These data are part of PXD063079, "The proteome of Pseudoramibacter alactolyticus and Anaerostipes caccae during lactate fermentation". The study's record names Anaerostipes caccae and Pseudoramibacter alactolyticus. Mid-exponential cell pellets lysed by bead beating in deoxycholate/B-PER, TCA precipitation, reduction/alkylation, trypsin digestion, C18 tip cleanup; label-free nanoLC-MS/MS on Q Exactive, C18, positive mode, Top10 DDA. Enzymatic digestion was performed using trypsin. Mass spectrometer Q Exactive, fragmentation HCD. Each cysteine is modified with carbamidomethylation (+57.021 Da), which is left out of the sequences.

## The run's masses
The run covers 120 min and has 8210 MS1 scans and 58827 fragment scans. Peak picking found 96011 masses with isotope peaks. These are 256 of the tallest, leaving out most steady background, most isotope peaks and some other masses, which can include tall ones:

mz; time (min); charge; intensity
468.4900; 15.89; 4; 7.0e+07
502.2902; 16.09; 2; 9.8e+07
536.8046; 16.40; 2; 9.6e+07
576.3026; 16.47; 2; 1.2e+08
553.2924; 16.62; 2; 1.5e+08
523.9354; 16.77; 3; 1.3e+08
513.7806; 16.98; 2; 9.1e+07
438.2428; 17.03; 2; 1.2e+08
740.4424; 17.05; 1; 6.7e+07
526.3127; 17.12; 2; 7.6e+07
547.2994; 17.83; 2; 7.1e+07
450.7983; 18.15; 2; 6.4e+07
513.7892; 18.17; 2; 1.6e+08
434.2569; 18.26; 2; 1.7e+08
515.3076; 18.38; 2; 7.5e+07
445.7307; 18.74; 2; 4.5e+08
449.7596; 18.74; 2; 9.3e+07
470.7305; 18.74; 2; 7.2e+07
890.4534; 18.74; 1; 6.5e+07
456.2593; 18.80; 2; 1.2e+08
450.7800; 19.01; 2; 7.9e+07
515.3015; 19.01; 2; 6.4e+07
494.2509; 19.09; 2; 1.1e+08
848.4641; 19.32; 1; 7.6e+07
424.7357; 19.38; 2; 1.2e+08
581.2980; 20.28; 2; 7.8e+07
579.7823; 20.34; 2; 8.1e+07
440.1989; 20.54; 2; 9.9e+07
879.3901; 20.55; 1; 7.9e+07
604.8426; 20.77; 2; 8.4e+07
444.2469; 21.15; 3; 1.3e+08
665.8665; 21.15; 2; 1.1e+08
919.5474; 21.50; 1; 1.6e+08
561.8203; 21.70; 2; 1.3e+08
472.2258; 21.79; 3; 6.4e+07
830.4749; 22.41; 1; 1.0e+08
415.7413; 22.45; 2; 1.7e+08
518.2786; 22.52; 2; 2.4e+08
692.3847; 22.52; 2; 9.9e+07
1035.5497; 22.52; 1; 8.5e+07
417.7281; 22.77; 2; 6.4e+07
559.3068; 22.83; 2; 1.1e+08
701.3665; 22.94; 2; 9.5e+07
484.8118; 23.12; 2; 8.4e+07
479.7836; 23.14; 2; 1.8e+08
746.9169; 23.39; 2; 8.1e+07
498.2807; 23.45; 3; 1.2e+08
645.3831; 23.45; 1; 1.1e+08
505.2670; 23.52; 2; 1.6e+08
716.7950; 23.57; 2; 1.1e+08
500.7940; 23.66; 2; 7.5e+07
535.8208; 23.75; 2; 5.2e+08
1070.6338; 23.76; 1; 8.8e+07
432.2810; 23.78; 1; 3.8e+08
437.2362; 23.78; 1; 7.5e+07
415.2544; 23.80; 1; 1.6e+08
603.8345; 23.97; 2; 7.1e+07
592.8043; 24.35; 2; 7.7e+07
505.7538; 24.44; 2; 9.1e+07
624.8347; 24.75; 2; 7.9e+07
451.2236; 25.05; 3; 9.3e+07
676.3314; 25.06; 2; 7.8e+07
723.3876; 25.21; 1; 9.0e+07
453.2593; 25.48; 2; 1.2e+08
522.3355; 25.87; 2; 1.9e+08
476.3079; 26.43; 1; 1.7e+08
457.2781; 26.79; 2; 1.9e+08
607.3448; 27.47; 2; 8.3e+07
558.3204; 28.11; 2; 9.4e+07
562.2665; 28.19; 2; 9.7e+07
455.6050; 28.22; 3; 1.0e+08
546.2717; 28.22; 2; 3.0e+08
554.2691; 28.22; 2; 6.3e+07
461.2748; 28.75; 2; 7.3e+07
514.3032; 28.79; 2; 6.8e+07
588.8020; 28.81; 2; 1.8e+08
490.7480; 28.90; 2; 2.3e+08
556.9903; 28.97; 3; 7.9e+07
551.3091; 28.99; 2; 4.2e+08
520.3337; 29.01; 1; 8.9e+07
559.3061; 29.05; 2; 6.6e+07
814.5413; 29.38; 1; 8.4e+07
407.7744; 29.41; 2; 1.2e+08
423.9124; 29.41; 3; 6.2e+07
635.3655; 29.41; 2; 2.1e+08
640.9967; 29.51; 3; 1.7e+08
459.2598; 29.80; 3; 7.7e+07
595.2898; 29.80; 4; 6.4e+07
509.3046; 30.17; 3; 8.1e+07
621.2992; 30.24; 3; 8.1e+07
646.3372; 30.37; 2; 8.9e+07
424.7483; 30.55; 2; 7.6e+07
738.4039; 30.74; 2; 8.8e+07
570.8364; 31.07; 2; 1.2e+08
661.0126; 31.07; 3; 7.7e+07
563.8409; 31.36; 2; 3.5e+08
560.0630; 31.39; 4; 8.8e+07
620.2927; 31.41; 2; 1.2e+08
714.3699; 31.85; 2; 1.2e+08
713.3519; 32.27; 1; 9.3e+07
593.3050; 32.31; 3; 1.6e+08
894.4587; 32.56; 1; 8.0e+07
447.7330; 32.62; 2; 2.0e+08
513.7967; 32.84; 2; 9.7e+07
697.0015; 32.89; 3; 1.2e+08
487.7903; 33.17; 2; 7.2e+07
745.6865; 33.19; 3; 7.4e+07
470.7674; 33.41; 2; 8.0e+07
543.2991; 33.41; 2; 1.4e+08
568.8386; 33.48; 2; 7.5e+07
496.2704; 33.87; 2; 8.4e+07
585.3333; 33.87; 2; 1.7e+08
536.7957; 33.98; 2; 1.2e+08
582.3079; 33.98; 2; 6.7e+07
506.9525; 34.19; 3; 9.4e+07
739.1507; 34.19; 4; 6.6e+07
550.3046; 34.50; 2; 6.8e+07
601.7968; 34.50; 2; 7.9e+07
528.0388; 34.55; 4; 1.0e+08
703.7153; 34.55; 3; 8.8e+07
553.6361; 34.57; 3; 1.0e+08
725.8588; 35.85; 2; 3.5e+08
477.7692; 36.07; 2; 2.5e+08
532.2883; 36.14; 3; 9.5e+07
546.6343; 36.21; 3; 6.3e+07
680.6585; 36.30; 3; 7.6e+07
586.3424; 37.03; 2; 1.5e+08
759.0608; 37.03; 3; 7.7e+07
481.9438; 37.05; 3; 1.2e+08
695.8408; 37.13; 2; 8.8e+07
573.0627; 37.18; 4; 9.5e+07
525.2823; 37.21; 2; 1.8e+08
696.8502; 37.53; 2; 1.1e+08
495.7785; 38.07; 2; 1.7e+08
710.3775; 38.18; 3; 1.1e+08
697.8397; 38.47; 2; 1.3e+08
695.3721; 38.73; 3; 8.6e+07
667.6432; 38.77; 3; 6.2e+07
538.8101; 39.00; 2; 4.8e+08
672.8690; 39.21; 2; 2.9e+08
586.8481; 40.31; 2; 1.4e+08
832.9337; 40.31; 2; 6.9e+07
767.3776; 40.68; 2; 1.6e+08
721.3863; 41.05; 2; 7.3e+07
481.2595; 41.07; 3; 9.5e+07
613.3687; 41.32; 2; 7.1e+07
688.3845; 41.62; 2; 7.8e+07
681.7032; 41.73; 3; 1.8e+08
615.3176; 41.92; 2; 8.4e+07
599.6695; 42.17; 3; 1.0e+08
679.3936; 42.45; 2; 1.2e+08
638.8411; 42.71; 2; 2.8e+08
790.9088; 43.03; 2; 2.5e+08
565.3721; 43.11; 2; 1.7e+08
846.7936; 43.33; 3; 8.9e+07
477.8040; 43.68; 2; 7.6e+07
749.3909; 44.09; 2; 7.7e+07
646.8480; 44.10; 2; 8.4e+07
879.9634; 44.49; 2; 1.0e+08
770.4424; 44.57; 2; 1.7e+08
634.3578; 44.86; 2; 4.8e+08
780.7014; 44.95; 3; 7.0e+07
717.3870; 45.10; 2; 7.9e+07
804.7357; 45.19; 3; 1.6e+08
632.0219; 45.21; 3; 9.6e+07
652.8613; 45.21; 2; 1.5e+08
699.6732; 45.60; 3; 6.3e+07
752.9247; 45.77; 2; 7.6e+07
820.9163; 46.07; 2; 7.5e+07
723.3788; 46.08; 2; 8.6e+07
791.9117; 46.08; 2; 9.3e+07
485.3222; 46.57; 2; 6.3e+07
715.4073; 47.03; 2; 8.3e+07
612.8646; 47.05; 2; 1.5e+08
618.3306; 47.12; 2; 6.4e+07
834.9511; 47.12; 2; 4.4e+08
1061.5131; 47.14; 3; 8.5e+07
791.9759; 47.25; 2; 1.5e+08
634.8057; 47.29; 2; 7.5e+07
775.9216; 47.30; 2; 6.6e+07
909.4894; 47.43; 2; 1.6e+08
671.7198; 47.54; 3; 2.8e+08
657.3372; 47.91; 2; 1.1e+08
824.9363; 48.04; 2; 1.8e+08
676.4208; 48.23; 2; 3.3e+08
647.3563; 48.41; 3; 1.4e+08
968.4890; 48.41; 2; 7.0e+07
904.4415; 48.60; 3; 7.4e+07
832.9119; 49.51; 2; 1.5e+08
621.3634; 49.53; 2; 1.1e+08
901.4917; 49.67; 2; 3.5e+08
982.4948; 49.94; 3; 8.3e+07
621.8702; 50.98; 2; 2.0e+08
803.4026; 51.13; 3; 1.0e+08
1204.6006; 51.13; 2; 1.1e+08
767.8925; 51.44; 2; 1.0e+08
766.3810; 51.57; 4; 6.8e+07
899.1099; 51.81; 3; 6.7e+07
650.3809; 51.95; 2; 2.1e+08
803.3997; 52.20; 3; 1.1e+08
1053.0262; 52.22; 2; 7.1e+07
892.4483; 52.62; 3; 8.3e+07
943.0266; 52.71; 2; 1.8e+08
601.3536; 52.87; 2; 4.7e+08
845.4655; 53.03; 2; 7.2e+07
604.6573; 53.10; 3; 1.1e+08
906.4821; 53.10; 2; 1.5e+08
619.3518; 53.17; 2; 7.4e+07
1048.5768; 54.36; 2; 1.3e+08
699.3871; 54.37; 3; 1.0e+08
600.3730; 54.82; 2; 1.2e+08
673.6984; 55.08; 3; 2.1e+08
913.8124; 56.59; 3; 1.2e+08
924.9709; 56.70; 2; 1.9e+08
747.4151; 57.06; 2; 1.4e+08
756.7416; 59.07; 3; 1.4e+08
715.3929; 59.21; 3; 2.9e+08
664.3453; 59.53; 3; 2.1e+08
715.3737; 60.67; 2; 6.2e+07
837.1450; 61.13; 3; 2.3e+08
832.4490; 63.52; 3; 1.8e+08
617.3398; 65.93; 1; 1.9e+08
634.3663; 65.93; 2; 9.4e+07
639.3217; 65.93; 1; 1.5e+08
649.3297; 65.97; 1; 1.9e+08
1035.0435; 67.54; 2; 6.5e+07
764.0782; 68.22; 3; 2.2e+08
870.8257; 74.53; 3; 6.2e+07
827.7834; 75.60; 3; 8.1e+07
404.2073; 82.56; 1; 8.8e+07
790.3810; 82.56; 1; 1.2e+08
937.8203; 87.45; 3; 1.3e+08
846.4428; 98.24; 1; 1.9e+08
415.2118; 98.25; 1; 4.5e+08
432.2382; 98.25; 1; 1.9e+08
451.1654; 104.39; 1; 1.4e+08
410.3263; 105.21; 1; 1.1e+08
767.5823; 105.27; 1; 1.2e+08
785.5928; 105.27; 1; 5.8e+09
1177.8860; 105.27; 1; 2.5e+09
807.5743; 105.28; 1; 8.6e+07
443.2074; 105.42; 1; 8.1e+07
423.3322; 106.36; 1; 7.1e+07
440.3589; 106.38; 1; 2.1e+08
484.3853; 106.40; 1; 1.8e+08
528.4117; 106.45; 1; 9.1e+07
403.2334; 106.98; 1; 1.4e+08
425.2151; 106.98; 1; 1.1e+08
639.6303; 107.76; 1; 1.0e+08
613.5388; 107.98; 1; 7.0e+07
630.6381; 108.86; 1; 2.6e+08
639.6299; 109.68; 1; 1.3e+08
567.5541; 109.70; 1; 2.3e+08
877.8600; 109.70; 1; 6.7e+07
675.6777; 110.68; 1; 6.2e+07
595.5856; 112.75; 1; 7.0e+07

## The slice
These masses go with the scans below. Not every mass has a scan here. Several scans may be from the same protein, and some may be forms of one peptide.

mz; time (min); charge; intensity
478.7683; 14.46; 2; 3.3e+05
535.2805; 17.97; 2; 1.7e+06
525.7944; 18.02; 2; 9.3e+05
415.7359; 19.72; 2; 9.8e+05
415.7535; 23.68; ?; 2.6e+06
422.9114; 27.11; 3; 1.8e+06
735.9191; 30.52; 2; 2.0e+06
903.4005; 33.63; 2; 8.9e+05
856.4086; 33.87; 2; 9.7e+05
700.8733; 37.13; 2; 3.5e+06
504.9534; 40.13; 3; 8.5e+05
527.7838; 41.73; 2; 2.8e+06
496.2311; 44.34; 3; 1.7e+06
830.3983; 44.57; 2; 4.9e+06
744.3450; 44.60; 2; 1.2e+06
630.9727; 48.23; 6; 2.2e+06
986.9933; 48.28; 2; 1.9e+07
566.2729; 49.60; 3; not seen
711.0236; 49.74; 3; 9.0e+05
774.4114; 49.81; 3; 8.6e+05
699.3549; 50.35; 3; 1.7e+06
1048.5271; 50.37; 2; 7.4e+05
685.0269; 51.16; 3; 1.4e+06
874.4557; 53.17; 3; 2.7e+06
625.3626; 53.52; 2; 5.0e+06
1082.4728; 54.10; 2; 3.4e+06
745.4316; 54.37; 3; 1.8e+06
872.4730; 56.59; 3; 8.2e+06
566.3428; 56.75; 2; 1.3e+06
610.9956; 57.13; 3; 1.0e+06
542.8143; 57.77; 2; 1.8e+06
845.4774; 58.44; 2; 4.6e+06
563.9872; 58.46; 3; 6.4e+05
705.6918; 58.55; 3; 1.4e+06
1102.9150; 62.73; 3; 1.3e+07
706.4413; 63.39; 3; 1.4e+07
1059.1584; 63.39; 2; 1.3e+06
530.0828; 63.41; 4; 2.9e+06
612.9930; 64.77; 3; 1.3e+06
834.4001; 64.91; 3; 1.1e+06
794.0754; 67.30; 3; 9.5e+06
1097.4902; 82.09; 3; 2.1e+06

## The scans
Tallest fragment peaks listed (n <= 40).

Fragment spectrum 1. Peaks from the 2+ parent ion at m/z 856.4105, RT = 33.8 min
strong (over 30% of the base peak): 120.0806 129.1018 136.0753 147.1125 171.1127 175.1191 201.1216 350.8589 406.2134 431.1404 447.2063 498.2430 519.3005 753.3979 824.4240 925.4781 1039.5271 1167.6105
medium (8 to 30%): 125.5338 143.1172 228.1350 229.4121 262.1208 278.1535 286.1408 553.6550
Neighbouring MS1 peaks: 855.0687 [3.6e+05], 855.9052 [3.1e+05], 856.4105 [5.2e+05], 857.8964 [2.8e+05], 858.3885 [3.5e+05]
Fragment ions:
147.1125: y1
278.1535: y2
406.2134: y4
519.3005: y5
753.3979: y7
824.4240: y8
925.4781: y9
1039.5271: y10
171.1127: b2
286.1408: b3
129.1018: y1-H2O
143.1172: a2
431.1404: internal GDEE
136.0753: Y immonium
Rank 1: IGDEEQNTAAYLGAMK picked at isotope +1
ID confidence: 0.99

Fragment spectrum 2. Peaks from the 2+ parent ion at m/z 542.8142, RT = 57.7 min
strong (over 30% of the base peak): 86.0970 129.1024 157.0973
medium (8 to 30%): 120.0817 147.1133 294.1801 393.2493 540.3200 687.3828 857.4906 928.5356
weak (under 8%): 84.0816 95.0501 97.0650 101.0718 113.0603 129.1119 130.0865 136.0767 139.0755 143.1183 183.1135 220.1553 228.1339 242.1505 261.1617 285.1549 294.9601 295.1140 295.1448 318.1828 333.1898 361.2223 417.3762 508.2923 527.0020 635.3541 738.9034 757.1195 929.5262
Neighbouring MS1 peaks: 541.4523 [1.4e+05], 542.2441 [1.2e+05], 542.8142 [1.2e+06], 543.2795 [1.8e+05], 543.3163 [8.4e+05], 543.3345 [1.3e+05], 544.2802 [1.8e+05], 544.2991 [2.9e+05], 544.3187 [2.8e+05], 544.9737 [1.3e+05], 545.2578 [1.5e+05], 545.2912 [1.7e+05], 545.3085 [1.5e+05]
Fragment ions:
147.1133: y1
294.1801: y2
393.2493: y3
540.3200: y4
687.3828: y5
857.4906: y7
928.5356: y8
157.0973: b2
228.1339: b3
285.1549: b4
130.0865: y1-NH3
129.1024: a2
242.1505: internal AGI
261.1617: internal IF
295.1448: internal FF
318.1828: internal GIF
84.0816: K-NH3 immonium
86.0970: L/I immonium
120.0817: F immonium
Rank 1: GVAGIFFVFK
ID confidence: 0.99

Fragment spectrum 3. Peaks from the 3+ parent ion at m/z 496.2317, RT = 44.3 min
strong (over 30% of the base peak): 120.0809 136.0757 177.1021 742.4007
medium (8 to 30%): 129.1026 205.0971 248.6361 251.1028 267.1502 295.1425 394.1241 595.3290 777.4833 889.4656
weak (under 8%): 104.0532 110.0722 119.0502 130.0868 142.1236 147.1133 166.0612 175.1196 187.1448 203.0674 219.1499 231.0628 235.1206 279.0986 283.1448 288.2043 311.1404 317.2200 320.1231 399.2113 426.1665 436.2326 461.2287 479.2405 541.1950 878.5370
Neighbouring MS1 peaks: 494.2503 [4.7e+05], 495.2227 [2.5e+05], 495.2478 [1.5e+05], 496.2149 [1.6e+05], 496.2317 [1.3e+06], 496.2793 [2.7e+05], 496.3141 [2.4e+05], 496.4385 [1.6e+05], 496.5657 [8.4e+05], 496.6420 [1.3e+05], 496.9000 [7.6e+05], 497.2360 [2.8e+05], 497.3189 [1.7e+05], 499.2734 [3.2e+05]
Fragment ions:
175.1196: y1
399.2113: y3
248.6361: y4^2+
595.3290: y5
742.4007: y6
889.4656: y7
205.0971: b2
320.1231: b3
479.2405: y4-NH3
436.2326: y7-H2O^2+
177.1021: a2
203.0674: internal DD-CO
231.0628: internal DD
235.1206: internal PH
251.1028: internal DY-CO
267.1502: internal FF-CO
279.0986: internal DY
283.1448: internal YF-CO
295.1425: internal FF
311.1404: internal YF
394.1241: internal DDY
426.1665: internal DYF
541.1950: internal FDDY
110.0722: H immonium
120.0809: F immonium
136.0757: Y immonium
Rank 1: GFDDYFFVPHSR
ID confidence: 0.99

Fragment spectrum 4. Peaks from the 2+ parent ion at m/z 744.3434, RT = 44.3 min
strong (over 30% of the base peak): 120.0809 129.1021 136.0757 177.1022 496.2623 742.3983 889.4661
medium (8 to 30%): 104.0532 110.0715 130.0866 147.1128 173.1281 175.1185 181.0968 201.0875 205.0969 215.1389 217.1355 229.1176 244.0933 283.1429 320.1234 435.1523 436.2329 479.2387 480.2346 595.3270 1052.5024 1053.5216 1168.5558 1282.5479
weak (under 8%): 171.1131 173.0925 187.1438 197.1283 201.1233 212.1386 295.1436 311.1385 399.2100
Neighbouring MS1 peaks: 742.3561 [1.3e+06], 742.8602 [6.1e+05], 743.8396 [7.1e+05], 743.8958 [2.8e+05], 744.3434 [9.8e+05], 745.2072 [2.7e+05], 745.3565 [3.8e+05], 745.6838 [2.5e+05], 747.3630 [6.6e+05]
Fragment ions:
175.1185: y1
399.2100: y3
496.2623: y4
595.3270: y5
742.3983: y6
889.4661: y7
205.0969: b2
320.1234: b3
435.1523: b4
479.2387: y4-NH3
436.2329: y7-H2O^2+
177.1022: a2
197.1283: internal VP
283.1429: internal YF-CO
295.1436: internal FF
311.1385: internal YF
110.0715: H immonium
120.0809: F immonium
136.0757: Y immonium
Rank 1: GFDDYFFVPHSR picked at isotope +1
ID confidence: 0.99

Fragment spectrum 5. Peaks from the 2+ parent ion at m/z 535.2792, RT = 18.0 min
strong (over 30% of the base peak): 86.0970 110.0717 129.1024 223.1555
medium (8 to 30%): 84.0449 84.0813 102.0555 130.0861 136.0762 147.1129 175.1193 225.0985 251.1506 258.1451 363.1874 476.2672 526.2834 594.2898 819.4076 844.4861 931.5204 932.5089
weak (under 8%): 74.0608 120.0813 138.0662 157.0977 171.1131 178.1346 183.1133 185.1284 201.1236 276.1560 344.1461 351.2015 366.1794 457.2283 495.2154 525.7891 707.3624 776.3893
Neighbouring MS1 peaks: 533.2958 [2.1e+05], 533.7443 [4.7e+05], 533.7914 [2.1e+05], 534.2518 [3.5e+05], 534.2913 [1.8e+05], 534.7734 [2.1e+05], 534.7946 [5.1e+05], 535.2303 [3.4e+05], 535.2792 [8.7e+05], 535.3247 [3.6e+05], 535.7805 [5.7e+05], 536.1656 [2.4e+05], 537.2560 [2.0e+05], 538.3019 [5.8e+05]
Fragment ions:
147.1129: y1
276.1560: y2
363.1874: y3
476.2672: y4
819.4076: y7
932.5089: y8
251.1506: b2
366.1794: b3
495.2154: b4
594.2898: b5
707.3624: b6
129.1024: y1-H2O
130.0861: y1-NH3
258.1451: y2-H2O
776.3893: b7-H2O
223.1555: a2
526.2834: parent-H2O^2+
183.1133: internal LS-H2O
201.1236: internal LS
344.1461: internal DEV
457.2283: internal IDEV
84.0449: E-H2O immonium
84.0813: K-NH3 immonium
86.0970: L/I immonium
102.0555: E immonium
110.0717: H immonium
Rank 1: HIDEVLSEK
ID confidence: 0.99

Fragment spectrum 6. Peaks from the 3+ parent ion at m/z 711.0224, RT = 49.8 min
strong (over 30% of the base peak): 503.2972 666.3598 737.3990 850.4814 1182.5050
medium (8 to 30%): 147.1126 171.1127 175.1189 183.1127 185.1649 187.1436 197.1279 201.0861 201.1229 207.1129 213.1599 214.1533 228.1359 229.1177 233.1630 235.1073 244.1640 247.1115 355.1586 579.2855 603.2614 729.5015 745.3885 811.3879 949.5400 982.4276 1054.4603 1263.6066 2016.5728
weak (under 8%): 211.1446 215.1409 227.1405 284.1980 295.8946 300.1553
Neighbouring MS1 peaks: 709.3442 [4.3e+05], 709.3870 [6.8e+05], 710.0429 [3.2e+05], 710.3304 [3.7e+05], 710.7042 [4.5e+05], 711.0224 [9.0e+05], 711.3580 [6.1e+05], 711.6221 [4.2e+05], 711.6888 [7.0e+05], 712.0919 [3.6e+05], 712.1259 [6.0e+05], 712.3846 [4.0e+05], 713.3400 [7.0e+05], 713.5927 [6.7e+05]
Fragment ions:
175.1189: y1
503.2972: y5
666.3598: y6
737.3990: y7
850.4814: y8
949.5400: y9
235.1073: b2
579.2855: b6
982.4276: b10
1182.5050: b12
207.1129: a2
171.1127: internal AV
185.1649: internal VI-CO
201.0861: internal AE
201.1229: internal EV-CO
213.1599: internal VI
229.1177: internal EV
247.1115: internal VM[+15.9949]
284.1980: internal VIA
300.1553: internal AEV
Rank 1: YASSAVM[+15.9949]QGAAEVIAYGTAVR
ID confidence: 0.90

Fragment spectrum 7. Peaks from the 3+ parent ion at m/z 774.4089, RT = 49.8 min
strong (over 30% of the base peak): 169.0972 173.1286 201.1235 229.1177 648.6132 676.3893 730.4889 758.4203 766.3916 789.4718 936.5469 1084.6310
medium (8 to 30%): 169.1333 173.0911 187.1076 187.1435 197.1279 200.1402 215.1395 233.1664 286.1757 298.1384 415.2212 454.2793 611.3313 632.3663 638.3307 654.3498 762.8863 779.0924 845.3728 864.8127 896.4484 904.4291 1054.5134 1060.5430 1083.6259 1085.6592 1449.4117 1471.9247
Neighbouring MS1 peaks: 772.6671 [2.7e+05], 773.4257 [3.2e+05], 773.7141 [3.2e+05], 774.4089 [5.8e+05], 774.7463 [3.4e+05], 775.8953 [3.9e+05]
Fragment ions:
676.3893: y6
789.4718: y7
936.5469: y8
1060.5430: y18^2+
201.1235: b2
766.3916: b13^2+
173.1286: a2
Rank 1: SILEEHKMESSIFITVDTLK picked at isotope +1
ID confidence: 0.60

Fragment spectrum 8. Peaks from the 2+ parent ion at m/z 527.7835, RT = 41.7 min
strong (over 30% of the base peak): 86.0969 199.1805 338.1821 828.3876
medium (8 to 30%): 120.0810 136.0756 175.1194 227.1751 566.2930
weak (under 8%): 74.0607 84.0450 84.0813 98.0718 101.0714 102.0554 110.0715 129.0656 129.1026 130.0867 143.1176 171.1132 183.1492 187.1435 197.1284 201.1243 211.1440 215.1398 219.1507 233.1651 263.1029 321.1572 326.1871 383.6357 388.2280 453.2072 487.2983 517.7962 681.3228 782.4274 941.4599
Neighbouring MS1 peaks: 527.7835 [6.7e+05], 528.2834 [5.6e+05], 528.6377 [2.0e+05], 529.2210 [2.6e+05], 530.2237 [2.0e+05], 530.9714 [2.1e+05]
Fragment ions:
175.1194: y1
338.1821: y2
453.2072: y3
566.2930: y4
681.3228: y5
828.3876: y6
941.4599: y7
227.1751: b2
321.1572: y2-NH3
199.1805: a2
263.1029: internal FD
86.0969: L/I immonium
120.0810: F immonium
136.0756: Y immonium
Rank 1: IIFDIDYR
ID confidence: 0.99

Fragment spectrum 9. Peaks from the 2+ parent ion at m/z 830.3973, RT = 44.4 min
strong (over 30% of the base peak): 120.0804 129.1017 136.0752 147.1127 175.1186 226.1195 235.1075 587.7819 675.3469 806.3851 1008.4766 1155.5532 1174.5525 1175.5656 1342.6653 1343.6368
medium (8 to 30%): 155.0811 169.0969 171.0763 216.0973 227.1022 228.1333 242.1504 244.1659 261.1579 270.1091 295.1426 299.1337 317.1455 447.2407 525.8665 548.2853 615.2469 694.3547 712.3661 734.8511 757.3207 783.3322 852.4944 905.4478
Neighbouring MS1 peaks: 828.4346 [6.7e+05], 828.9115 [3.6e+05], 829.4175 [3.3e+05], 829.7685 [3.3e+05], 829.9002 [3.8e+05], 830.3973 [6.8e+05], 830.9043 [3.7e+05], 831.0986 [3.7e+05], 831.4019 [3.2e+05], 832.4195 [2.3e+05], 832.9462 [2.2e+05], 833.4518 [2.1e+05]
Fragment ions:
147.1127: y1
261.1579: y2
447.2407: y3
675.3469: y5
806.3851: y6
905.4478: y7
1174.5525: y10
587.7819: y10^2+
1342.6653: y12
317.1455: b3
129.1017: y1-H2O
171.0763: b2-H2O
299.1337: b3-H2O
226.1195: internal APG
270.1091: internal PGD
615.2469: internal PGDVMD
1175.5656: y10 M+1
Rank 1: TSQPAPGDVMDLWNK picked at isotope +1
ID confidence: 0.99

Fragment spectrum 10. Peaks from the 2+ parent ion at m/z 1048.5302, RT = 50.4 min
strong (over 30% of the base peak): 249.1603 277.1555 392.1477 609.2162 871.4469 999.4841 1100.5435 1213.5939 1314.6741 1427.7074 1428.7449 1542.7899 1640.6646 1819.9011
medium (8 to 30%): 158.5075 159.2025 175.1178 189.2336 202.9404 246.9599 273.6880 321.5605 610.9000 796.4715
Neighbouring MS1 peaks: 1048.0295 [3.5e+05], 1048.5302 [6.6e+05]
Fragment ions:
175.1178: y1
871.4469: y6
999.4841: y7
1100.5435: y8
1314.6741: y10
1542.7899: y12
277.1555: b2
249.1603: a2
392.1477: internal FED
Rank 1: LYFEDITLTQEEFYKR picked at isotope +1
ID confidence: 0.90

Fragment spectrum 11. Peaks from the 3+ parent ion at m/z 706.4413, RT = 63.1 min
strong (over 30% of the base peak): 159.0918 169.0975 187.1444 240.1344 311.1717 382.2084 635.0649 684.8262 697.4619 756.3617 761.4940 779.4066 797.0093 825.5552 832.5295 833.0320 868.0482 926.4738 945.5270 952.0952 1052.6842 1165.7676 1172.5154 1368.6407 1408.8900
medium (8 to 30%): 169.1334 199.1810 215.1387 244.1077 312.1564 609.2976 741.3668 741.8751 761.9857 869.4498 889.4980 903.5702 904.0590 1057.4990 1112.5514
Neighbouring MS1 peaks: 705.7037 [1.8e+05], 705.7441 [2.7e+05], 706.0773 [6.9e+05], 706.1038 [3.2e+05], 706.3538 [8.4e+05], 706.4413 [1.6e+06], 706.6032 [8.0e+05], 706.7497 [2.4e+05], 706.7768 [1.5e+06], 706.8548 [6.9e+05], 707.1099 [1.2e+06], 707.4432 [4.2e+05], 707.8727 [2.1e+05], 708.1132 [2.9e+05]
Fragment ions:
697.4619: y6
825.5552: y7
1052.6842: y9
1165.7676: y10
1408.8900: y13
761.4940: y14^2+
797.0093: y15^2+
832.5295: y16^2+
868.0482: y17^2+
903.5702: y18^2+
952.0952: y19^2+
635.0649: y19^3+
215.1387: b2
187.1444: a2
240.1344: internal PAA
311.1717: internal PAAA
382.2084: internal PAAAA
833.0320: y16^2+ M+1
Rank 1: ITPAAAAIGSVLNIKPVLQIK
ID confidence: 0.99

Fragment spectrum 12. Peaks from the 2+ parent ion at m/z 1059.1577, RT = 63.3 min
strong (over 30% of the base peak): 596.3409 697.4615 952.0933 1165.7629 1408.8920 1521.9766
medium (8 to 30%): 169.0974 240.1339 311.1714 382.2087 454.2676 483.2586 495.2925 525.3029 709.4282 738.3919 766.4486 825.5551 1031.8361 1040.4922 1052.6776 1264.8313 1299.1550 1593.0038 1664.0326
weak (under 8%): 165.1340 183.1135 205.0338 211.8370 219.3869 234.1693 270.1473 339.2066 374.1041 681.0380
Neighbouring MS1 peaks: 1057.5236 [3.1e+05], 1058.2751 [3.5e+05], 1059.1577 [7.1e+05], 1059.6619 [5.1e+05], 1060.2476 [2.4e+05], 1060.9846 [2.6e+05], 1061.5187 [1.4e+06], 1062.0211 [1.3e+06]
Same neutral mass as scan 11, at another charge and at about the same time. Shared peaks include scan 11's y6, y7, y9, y10, y13 and y19^2+.
Fragment ions:
697.4615: y6
825.5551: y7
1052.6776: y9
1165.7629: y10
1264.8313: y11
1408.8920: y13
1521.9766: y14
1593.0038: y15
1664.0326: y16
952.0933: y19^2+
454.2676: b5
525.3029: b6
596.3409: b7
709.4282: b8
766.4486: b9
169.0974: internal PA
240.1339: internal PAA
270.1473: internal TPA
311.1714: internal PAAA
382.2087: internal PAAAA
495.2925: internal PAAAAI
Rank 1: ITPAAAAIGSVLNIKPVLQIK
ID confidence: 0.99

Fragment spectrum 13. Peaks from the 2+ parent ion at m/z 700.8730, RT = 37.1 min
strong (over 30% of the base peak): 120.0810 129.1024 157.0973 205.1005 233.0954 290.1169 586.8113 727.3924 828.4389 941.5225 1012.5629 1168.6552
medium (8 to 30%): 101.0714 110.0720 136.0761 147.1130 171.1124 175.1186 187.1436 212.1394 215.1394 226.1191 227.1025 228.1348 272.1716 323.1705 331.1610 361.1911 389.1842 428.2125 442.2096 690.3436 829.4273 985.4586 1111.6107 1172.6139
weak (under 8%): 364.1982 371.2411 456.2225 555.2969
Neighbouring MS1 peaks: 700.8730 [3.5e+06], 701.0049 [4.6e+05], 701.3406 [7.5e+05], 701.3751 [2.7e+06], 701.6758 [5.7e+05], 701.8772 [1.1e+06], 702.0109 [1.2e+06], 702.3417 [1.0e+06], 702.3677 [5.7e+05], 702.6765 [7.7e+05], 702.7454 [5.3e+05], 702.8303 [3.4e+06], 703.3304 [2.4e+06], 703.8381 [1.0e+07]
Fragment ions:
175.1186: y1
272.1716: y2
371.2411: y3
727.3924: y6
364.1982: y6^2+
828.4389: y7
941.5225: y8
1012.5629: y9
1168.6552: y11
233.0954: b2
290.1169: b3
389.1842: b4
442.2096: b5-H2O
555.2969: b6-H2O
205.1005: a2
361.1911: a4
129.1024: internal GV-CO
157.0973: internal GV
171.1124: internal VA
187.1436: internal LT-CO
215.1394: internal LT
228.1348: internal GVA
Rank 1: TMGVALTPCVVPR
ID confidence: 0.99

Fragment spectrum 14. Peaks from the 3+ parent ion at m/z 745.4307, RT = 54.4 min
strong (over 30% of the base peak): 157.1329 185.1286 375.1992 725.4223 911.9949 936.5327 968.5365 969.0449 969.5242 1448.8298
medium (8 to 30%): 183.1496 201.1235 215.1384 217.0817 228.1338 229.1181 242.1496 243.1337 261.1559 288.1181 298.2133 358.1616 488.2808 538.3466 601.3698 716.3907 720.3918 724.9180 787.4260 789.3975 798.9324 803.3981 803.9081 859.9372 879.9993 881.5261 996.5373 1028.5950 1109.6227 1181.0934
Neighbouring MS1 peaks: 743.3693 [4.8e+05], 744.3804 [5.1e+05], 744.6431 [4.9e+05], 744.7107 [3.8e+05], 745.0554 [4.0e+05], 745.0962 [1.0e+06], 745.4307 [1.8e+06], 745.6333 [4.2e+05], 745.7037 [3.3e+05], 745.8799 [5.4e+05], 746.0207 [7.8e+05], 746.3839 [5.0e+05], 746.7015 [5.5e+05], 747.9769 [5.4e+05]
Fragment ions:
538.3466: y4
881.5261: y7
1109.6227: y9
1448.8298: y12
724.9180: y12^2+
911.9949: y15^2+
968.5365: y16^2+
185.1286: b2
298.2133: b3
996.5373: b9
716.3907: y12-NH3^2+
879.9993: y15-CH4SO^2+
157.1329: a2
725.4223: y12^2+ M+1
969.0449: y16^2+ M+1
Rank 1: IAILNLM[+15.9949]PNKLDTELHLLR picked at isotope +1
ID confidence: 0.90

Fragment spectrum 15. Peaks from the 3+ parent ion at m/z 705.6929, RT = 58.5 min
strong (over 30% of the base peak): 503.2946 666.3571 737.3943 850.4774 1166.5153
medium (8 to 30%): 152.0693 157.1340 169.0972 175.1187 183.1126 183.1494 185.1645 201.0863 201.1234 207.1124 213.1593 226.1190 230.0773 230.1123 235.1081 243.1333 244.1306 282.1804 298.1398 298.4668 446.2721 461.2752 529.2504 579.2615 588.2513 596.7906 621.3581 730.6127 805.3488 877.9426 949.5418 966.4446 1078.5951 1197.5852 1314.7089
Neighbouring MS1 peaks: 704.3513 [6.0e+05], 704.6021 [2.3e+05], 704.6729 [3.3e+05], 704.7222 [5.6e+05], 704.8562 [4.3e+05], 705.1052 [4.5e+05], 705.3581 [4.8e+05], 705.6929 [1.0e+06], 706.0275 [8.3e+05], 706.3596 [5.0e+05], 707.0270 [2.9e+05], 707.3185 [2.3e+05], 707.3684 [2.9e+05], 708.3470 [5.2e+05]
Against scan 6, the neutral mass is about 15.99 Da lighter. The peaks in common include that scan's b2, y1, y5, y6, y7, y8 and y9. Shifted by that mass: that scan's b12 to 1166.5153.
Fragment ions:
175.1187: y1
446.2721: y4
503.2946: y5
666.3571: y6
737.3943: y7
850.4774: y8
949.5418: y9
1078.5951: y10
235.1081: b2
1166.5153: b12
207.1124: a2
185.1645: internal VI-CO
201.0863: internal AE
213.1593: internal VI
230.1123: internal GTA
Rank 1: YASSAVMQGAAEVIAYGTAVR
ID confidence: 0.99

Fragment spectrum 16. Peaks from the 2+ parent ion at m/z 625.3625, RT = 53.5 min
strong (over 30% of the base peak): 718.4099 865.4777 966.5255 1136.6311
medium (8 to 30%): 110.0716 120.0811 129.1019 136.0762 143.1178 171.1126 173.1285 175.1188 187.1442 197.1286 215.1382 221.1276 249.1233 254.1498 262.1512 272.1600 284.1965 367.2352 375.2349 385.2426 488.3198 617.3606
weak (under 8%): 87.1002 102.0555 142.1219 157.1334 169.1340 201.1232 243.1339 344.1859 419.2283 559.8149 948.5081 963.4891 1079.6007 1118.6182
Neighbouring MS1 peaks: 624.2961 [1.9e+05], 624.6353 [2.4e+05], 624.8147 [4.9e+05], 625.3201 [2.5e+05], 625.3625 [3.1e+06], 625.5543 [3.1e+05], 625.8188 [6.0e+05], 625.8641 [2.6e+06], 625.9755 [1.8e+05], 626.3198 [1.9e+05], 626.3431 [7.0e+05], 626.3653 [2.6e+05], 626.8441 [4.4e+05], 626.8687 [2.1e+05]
Fragment ions:
175.1188: y1
262.1512: y2
375.2349: y3
488.3198: y4
617.3606: y5
718.4099: y6
865.4777: y7
966.5255: y8
1079.6007: y9
1136.6311: y10
171.1126: b2
284.1965: b3
385.2426: b4
948.5081: y8-H2O
1118.6182: y10-H2O
559.8149: y10-H2O^2+
367.2352: b4-H2O
143.1178: a2
173.1285: internal LS-CO
187.1442: internal LT-CO
197.1286: internal LT-H2O
201.1232: internal LS
215.1382: internal LT
221.1276: internal TF-CO
243.1339: internal EI
249.1233: internal TF
254.1498: internal GLT-H2O
272.1600: internal GLT
419.2283: internal GLTF
102.0555: E immonium
120.0811: F immonium
Rank 1: LGLTFTEILSR
ID confidence: 0.99

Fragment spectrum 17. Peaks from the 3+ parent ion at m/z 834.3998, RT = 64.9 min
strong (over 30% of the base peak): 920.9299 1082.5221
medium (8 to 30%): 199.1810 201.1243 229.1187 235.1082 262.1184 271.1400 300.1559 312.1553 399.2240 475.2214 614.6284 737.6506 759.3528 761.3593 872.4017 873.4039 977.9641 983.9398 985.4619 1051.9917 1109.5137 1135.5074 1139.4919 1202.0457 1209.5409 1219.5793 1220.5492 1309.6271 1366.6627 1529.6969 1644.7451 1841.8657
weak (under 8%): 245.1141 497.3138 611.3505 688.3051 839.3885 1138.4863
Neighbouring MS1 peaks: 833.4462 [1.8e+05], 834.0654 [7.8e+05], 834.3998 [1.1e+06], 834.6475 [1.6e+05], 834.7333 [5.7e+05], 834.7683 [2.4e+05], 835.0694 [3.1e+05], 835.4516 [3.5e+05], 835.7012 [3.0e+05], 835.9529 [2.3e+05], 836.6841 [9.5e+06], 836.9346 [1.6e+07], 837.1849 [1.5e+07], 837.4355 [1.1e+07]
Fragment ions:
985.4619: y8
1082.5221: y9
1219.5793: y10
1366.6627: y11
1529.6969: y12
1644.7451: y13
872.4017: y14^2+
920.9299: y15^2+
977.9641: y16^2+
399.2240: b4
201.1243: internal LS
229.1187: internal ID
262.1184: internal FN
300.1559: internal AID
312.1553: internal PVD
475.2214: internal PVDY
Rank 1: VAIDFNPVDYFHPLSECTTFK picked at isotope +1
ID confidence: 0.50
Other candidates: VAIDFN[+0.9840]PVDYFHPLSECTTFK 0.45

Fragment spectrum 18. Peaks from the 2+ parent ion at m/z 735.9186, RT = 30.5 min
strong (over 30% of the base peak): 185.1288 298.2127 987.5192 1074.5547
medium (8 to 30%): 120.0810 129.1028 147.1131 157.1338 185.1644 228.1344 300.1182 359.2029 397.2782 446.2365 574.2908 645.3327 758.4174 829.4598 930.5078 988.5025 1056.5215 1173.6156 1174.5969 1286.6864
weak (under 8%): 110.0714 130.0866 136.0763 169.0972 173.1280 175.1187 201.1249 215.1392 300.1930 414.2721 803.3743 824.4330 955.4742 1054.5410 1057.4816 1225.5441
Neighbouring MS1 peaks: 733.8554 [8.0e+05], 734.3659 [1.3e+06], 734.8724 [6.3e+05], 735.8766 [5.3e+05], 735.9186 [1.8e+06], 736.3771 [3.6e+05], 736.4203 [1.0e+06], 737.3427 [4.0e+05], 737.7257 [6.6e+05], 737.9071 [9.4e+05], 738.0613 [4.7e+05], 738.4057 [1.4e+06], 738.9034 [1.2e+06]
Fragment ions:
175.1187: y1
359.2029: y3
446.2365: y4
574.2908: y5
645.3327: y6
758.4174: y7
829.4598: y8
930.5078: y9
987.5192: y10
1074.5547: y11
1173.6156: y12
1286.6864: y13
185.1288: b2
298.2127: b3
397.2782: b4
157.1338: a2
300.1930: internal LVS
Rank 1: AILVSGTALAQSPSR
ID confidence: 0.99

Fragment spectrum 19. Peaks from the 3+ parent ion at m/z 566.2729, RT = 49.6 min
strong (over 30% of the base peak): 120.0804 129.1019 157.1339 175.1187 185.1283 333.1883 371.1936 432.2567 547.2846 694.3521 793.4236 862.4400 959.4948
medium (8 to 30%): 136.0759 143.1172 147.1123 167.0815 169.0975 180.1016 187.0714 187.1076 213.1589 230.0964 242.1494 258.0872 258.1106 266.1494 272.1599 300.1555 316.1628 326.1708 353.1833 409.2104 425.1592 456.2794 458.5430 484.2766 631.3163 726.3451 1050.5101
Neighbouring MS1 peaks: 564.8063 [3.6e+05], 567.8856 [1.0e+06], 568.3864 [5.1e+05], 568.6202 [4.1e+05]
Fragment ions: -
Rank 1: no reliable match

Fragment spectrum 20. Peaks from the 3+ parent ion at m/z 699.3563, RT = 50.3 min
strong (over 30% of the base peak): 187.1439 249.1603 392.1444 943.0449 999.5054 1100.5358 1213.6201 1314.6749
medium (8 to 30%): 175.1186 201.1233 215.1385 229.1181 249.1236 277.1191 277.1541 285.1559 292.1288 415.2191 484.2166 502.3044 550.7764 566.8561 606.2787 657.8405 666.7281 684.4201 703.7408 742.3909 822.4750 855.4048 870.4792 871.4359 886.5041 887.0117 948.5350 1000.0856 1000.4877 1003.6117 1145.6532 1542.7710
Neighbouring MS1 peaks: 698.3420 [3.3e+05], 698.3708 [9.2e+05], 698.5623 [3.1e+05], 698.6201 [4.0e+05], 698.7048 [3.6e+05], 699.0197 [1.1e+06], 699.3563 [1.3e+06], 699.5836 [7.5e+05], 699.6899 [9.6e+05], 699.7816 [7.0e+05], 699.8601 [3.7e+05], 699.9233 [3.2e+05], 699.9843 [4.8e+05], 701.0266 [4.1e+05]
Fragment ions:
175.1186: y1
742.3909: y5
871.4359: y6
999.5054: y7
1100.5358: y8
550.7764: y8^2+
1213.6201: y9
1314.6749: y10
657.8405: y10^2+
1542.7710: y12
277.1541: b2
249.1603: a2
187.1439: internal IT-CO
201.1233: internal DI-CO
215.1385: internal IT
229.1181: internal DI
249.1236: internal FE-CO
277.1191: internal FE
392.1444: internal FED
Rank 1: LYFEDITLTQEEFYKR picked at isotope +1
ID confidence: 0.99

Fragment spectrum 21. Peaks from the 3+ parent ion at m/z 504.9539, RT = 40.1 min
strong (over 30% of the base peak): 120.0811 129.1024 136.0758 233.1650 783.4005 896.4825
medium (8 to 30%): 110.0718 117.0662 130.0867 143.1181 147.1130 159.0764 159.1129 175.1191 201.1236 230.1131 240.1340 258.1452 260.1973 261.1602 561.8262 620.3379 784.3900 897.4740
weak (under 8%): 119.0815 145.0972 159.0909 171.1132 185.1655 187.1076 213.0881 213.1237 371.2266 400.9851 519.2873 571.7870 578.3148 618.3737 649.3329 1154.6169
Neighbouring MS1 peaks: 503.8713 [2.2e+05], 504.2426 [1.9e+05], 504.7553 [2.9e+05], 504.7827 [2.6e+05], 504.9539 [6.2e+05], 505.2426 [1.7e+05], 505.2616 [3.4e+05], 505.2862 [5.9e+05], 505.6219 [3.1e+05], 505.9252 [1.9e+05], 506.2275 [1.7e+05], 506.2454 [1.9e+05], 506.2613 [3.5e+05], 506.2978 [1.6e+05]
Fragment ions:
175.1191: y1
519.2873: y4
620.3379: y5
783.4005: y6
896.4825: y7
261.1602: b2
233.1650: a2
143.1181: internal AV-CO
159.0764: internal SA
159.1129: internal VS-CO
171.1132: internal AV
187.1076: internal VS
240.1340: internal VSA-H2O
258.1452: internal VSA
371.2266: internal LVSA
120.0811: F immonium
136.0758: Y immonium
Rank 1: FLVSAVLYTDTKR
ID confidence: 0.99

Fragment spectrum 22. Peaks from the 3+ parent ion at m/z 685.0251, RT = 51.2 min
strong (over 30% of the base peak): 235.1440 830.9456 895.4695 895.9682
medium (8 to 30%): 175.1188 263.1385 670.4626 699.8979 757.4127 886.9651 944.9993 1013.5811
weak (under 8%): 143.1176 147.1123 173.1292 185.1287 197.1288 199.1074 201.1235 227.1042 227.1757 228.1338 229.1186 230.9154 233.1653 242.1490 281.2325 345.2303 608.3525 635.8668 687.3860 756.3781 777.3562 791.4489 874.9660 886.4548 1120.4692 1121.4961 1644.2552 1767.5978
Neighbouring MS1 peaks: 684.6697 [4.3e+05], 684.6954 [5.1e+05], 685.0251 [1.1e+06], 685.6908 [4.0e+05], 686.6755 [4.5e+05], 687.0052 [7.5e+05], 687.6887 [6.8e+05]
Fragment ions:
175.1188: y1
670.4626: y6
1013.5811: y9
635.8668: y11^2+
699.8979: y12^2+
757.4127: y13^2+
830.9456: y14^2+
895.4695: y15^2+
944.9993: y16^2+
263.1385: b2
886.4548: y15-H2O^2+
886.9651: y15-NH3^2+
235.1440: a2
201.1235: internal VE-CO
227.1757: internal LI
229.1186: internal VE
895.9682: y15^2+ M+1
Rank 1: YVEFDQTRPMDLVLIGR picked at isotope +1
ID confidence: 0.99

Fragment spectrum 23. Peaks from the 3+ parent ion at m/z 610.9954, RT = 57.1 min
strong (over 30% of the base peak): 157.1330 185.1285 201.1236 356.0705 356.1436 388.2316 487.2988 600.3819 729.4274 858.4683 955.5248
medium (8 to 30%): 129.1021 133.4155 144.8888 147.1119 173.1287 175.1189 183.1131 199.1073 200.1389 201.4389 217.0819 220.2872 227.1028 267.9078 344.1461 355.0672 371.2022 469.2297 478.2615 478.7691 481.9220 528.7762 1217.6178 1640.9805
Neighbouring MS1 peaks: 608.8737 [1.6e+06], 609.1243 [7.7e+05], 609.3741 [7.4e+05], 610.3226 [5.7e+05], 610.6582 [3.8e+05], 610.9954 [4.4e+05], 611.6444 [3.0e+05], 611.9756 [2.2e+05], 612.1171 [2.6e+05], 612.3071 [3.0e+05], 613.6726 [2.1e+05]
Fragment ions:
175.1189: y1
388.2316: y3
487.2988: y4
600.3819: y5
729.4274: y6
858.4683: y7
955.5248: y8
478.2615: y8^2+
1217.6178: y10
185.1285: b2
371.2022: y3-NH3
157.1330: a2
173.1287: internal LS-CO
183.1131: internal LS-H2O
199.1073: internal PE-CO
201.1236: internal LS
217.0819: internal SE
227.1028: internal PE
344.1461: internal EVD
356.1436: internal PEE
469.2297: internal PEEL
Rank 1: ALLSEVDFPEELVVNR picked at isotope +1
ID confidence: 0.99

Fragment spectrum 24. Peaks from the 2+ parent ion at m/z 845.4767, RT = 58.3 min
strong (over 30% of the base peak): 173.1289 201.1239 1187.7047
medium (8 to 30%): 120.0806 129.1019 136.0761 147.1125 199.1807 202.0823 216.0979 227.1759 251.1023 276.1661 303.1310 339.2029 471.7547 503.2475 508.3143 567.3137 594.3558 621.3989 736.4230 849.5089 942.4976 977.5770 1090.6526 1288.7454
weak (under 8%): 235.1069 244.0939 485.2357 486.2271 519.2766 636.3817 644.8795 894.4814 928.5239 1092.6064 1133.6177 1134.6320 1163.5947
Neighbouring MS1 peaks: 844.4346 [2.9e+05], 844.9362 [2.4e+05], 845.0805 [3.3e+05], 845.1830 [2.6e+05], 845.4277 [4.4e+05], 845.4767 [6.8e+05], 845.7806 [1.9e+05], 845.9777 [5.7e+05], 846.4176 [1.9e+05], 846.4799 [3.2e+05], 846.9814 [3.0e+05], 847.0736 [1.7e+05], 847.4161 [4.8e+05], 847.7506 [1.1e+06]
Fragment ions:
147.1125: y1
508.3143: y4
621.3989: y5
736.4230: y6
849.5089: y7
977.5770: y8
1090.6526: y9
1187.7047: y10
594.3558: y10^2+
1288.7454: y11
644.8795: y11^2+
201.1239: b2
503.2475: b5
129.1019: y1-H2O
485.2357: b5-H2O
173.1289: a2
202.0823: internal SN
216.0979: internal NT
303.1310: internal SNT
339.2029: internal PLQ
567.3137: internal PLQID
120.0806: F immonium
Rank 1: SLSNTPLQIDITFLK
ID confidence: 0.99

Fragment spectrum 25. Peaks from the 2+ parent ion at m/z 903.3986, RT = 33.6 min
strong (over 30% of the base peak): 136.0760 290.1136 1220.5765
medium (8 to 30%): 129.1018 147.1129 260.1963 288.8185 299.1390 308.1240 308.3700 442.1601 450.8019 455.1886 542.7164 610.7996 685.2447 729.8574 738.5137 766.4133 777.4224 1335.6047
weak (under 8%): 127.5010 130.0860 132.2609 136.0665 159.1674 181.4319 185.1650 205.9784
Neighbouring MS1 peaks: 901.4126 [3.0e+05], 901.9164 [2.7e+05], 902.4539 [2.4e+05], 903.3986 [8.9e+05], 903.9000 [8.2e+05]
Fragment ions:
147.1129: y1
260.1963: y2
1220.5765: y10
610.7996: y10^2+
1335.6047: y11
308.1240: b3
129.1018: y1-H2O
130.0860: y1-NH3
290.1136: b3-H2O
442.1601: internal YYD
455.1886: internal PDNQ
685.2447: internal PDNQDD
136.0760: Y immonium
Rank 1: GSYYDPDNQDDLYLK
ID confidence: 0.90

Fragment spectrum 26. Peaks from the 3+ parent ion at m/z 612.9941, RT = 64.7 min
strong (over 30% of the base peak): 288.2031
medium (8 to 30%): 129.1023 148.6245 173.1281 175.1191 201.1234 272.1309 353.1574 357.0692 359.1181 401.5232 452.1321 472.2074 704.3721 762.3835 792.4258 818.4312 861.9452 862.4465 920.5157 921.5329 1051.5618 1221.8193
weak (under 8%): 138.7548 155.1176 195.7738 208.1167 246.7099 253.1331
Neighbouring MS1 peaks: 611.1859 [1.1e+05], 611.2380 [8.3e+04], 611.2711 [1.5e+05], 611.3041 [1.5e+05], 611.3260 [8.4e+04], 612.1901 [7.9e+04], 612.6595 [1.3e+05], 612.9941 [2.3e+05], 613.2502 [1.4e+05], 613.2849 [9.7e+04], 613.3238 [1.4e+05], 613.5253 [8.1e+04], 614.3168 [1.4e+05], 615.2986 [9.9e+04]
Fragment ions:
175.1191: y1
288.2031: y2
792.4258: y6
920.5157: y7
1051.5618: y8
704.3721: y11^2+
818.4312: y13^2+
861.9452: y14^2+
201.1234: b2
173.1281: a2
359.1181: internal DNE
472.2074: internal LDNE
862.4465: y14^2+ M+1
Rank 1: LSLDNELMKEFLDIR picked at isotope +1
ID confidence: 0.99

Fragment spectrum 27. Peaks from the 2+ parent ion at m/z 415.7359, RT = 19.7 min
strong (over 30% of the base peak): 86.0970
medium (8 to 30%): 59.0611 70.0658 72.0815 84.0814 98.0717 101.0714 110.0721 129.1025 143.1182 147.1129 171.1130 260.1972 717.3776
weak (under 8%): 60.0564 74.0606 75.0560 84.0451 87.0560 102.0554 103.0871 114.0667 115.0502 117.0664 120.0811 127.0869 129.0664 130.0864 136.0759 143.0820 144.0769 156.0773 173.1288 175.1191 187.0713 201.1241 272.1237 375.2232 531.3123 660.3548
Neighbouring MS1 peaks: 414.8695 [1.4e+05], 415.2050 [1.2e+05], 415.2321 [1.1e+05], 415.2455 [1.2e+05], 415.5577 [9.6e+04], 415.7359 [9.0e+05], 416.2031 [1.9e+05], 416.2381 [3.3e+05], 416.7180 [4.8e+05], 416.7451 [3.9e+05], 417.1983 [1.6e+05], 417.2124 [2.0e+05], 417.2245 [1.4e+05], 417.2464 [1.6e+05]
Fragment ions:
147.1129: y1
260.1972: y2
375.2232: y3
531.3123: y5
660.3548: y6
717.3776: y7
171.1130: b2
129.1025: y1-H2O
130.0864: y1-NH3
143.1182: a2
187.0713: internal GE
272.1237: internal GVD
72.0815: V immonium
84.0451: E-H2O immonium
84.0814: K-NH3 immonium
86.0970: L/I immonium
102.0554: E immonium
Rank 1: LGEGVDIK
ID confidence: 0.99

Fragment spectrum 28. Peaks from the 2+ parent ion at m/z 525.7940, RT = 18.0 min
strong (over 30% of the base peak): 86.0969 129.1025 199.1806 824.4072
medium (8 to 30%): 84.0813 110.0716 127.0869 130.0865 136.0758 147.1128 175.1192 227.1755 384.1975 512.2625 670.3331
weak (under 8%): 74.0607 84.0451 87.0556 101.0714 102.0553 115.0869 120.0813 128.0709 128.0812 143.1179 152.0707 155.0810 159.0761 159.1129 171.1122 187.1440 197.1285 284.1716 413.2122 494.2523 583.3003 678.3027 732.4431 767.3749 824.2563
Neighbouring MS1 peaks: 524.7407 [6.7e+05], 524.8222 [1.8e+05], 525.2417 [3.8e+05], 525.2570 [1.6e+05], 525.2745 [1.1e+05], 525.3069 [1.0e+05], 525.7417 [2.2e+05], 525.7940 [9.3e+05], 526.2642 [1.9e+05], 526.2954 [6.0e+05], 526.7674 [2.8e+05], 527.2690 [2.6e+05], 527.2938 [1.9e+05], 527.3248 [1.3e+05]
Fragment ions:
147.1128: y1
284.1716: y2
512.2625: y4
583.3003: y5
670.3331: y6
384.1975: y7^2+
824.4072: y8
227.1755: b2
129.1025: y1-H2O
130.0865: y1-NH3
494.2523: y4-H2O
199.1806: a2
127.0869: internal GP-CO
143.1179: internal IG-CO
155.0810: internal GP
159.0761: internal SA
171.1122: internal IG
84.0813: K-NH3 immonium
86.0969: L/I immonium
110.0716: H immonium
Rank 1: IIGPSAPMHK
ID confidence: 0.99

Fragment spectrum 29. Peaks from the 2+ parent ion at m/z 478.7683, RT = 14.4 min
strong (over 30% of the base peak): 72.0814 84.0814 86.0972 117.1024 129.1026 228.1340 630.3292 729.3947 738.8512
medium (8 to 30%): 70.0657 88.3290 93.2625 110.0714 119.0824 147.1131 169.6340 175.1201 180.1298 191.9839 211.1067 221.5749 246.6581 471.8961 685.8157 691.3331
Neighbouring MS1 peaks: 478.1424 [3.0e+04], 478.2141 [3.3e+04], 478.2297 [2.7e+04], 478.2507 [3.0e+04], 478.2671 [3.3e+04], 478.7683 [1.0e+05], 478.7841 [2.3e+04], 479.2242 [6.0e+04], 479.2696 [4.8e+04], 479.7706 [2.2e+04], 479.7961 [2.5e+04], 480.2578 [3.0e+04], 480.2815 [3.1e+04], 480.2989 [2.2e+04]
Fragment ions:
175.1201: y1
630.3292: y5
729.3947: y6
228.1340: b2
211.1067: b2-NH3
72.0814: V immonium
Rank 1: VQVVNNQR
ID confidence: 0.90

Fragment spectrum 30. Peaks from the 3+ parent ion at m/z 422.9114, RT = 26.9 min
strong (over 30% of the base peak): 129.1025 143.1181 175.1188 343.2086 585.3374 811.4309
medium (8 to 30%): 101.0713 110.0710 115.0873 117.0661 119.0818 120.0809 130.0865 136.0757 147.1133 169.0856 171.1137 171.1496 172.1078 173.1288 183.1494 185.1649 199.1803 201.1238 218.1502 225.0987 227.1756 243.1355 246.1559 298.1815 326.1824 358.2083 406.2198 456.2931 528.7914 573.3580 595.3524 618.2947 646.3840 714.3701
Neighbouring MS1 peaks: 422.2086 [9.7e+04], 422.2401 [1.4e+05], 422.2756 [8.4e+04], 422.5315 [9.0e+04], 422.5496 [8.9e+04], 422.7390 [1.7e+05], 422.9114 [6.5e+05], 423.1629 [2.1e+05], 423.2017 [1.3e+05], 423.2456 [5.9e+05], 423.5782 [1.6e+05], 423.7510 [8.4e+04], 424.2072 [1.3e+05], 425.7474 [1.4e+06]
Fragment ions:
175.1188: y1
246.1559: y2
343.2086: y3
172.1078: y3^2+
456.2931: y4
528.7914: y9^2+
585.3374: y10^2+
595.3524: b5
298.1815: b5^2+
811.4309: b7
406.2198: b7^2+
326.1824: y3-NH3
183.1494: a2
Rank 1: PIRIDTDLPAR
ID confidence: 0.99

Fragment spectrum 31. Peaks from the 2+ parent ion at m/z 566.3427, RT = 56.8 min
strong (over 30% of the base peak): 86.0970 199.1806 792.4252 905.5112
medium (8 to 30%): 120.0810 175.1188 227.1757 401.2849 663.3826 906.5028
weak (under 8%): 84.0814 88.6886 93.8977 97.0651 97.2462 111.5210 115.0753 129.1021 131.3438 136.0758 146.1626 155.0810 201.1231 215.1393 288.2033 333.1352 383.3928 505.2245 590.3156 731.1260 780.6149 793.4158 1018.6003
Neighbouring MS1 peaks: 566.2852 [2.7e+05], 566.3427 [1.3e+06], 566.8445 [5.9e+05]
Fragment ions:
175.1188: y1
288.2033: y2
401.2849: y3
663.3826: y5
792.4252: y6
905.5112: y7
1018.6003: y8
227.1757: b2
199.1806: a2
86.0970: L/I immonium
120.0810: F immonium
Rank 1: LLIEFDLIR
ID confidence: 0.99

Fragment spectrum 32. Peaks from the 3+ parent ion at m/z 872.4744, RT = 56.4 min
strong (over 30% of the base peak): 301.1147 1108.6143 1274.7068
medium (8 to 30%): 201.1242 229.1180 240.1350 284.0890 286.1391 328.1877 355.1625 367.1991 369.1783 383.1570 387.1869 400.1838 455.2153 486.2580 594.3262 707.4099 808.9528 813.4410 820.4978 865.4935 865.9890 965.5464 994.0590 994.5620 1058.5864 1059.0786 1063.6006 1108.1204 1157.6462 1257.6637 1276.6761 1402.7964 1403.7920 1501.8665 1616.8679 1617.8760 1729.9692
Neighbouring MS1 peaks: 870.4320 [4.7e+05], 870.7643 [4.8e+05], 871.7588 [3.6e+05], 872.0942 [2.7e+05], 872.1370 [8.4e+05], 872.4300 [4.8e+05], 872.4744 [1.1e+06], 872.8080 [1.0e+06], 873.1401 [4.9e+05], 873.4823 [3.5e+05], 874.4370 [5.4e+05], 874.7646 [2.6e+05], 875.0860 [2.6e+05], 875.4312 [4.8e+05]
Fragment ions: -
Rank 1: no confident match

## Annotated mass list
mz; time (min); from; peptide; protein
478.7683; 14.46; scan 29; VQVVNNQR; EDD domain protein, DegV family (B0MJG0)
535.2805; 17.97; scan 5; HIDEVLSEK; phosphoenolpyruvate--glycerone phosphotransferase (B0MFP6)
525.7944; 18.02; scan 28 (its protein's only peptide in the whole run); IIGPSAPMHK; Transcriptional regulator, effector binding domain protein (B0MHX2) (rests on one peptide)
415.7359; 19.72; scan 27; LGEGVDIK; EDD domain protein, DegV family (B0MJG0)
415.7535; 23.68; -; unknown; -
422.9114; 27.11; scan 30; PIRIDTDLPAR; metA
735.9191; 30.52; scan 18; AILVSGTALAQSPSR; iolC
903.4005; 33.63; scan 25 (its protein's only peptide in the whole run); GSYYDPDNQDDLYLK; Cof-like hydrolase (B0MIJ5) (rests on one peptide)
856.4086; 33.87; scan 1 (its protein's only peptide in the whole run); IGDEEQNTAAYLGAMK picked at isotope +1; PHP domain protein (B0M9R2) (rests on one peptide)
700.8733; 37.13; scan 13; TMGVALTPCVVPR; phosphoenolpyruvate--glycerone phosphotransferase (B0MFP6)
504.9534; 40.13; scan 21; FLVSAVLYTDTKR; folK
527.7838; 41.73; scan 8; IIFDIDYR; iolC
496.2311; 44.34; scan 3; GFDDYFFVPHSR; metA
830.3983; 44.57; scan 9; TSQPAPGDVMDLWNK picked at isotope +1; EDD domain protein, DegV family (B0MJG0)
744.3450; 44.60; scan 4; GFDDYFFVPHSR picked at isotope +1; metA
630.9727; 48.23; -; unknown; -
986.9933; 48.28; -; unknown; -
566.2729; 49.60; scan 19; unknown; -
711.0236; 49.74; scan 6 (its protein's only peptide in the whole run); YASSAVM[+15.9949]QGAAEVIAYGTAVR; UPF0145 protein HMP0721_2405 (E6MK69) (rests on one peptide)
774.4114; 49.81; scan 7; SILEEHKMESSIFITVDTLK picked at isotope +1 (uncertain); EDD domain protein, DegV family (B0MJG0), if the peptide is right
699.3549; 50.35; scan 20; LYFEDITLTQEEFYKR picked at isotope +1; EDD domain protein, DegV family (B0MJG0)
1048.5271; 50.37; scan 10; LYFEDITLTQEEFYKR picked at isotope +1; EDD domain protein, DegV family (B0MJG0)
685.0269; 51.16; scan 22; YVEFDQTRPMDLVLIGR picked at isotope +1; iolC
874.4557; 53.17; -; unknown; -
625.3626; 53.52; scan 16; LGLTFTEILSR; iolC
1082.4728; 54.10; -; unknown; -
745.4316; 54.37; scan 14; IAILNLM[+15.9949]PNKLDTELHLLR picked at isotope +1; metA
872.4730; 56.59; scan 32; unknown; -
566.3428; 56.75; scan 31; LLIEFDLIR; folK
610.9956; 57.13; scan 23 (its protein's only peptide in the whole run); ALLSEVDFPEELVVNR picked at isotope +1; PHP domain protein (B0M9R2) (rests on one peptide)
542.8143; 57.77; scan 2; GVAGIFFVFK; phosphoenolpyruvate--glycerone phosphotransferase (B0MFP6)
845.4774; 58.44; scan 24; SLSNTPLQIDITFLK; metA
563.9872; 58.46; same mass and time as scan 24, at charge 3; SLSNTPLQIDITFLK; metA
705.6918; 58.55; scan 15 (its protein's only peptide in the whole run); YASSAVMQGAAEVIAYGTAVR; UPF0145 protein HMP0721_2405 (E6MK69) (rests on one peptide)
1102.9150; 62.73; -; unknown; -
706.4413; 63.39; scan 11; ITPAAAAIGSVLNIKPVLQIK; EDD domain protein, DegV family (B0MJG0)
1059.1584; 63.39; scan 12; ITPAAAAIGSVLNIKPVLQIK; EDD domain protein, DegV family (B0MJG0)
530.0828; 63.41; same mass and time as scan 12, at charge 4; ITPAAAAIGSVLNIKPVLQIK; EDD domain protein, DegV family (B0MJG0)
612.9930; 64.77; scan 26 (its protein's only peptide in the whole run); LSLDNELMKEFLDIR picked at isotope +1; PHP domain protein (B0M9R2) (rests on one peptide)
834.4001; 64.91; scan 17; VAIDFNPVDYFHPLSECTTFK picked at isotope +1 (uncertain); iolC
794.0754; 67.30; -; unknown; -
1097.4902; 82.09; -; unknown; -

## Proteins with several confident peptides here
- Scans 1, 23 and 26: 3 peptides of PHP domain protein (ANACAC_00284, B0M9R2, Anaerostipes caccae). These scans cover residues 84-98, 109-124 and 211-226 of its 240 residues.
- Scans 2, 5 and 13: 3 peptides of phosphoenolpyruvate--glycerone phosphotransferase (ANACAC_02145, B0MFP6, Anaerostipes caccae). These scans cover residues 154-163, 191-203 and 280-288 of its 335 residues.
- Scans 3, 4, 14, 24 and 30: 4 peptides of Homoserine O-acetyltransferase (metA, B0MAK1, Anaerostipes caccae). These scans cover residues 2-12, 38-71 and 182-193 of its 301 residues.
- Scans 8, 16, 17, 18 and 22: 5 peptides of 5-dehydro-2-deoxygluconokinase (iolC, B0MIN0, Anaerostipes caccae). These scans cover residues 12-49, 108-118, 150-164 and 181-188 of its 347 residues.
- Scans 9, 10, 11, 12, 20, 27 and 29: 5 peptides of EDD domain protein, DegV family (ANACAC_03772, B0MJG0, Anaerostipes caccae). These scans cover residues 42-80, 115-122 and 176-196 of its 293 residues. Scan 7 may belong here too.
- Scans 21 and 31: 2 peptides of Bifunctional folate synthesis protein (folK, B0MBL6, Anaerostipes caccae). These scans cover residues 28-40 and 83-91 of its 275 residues.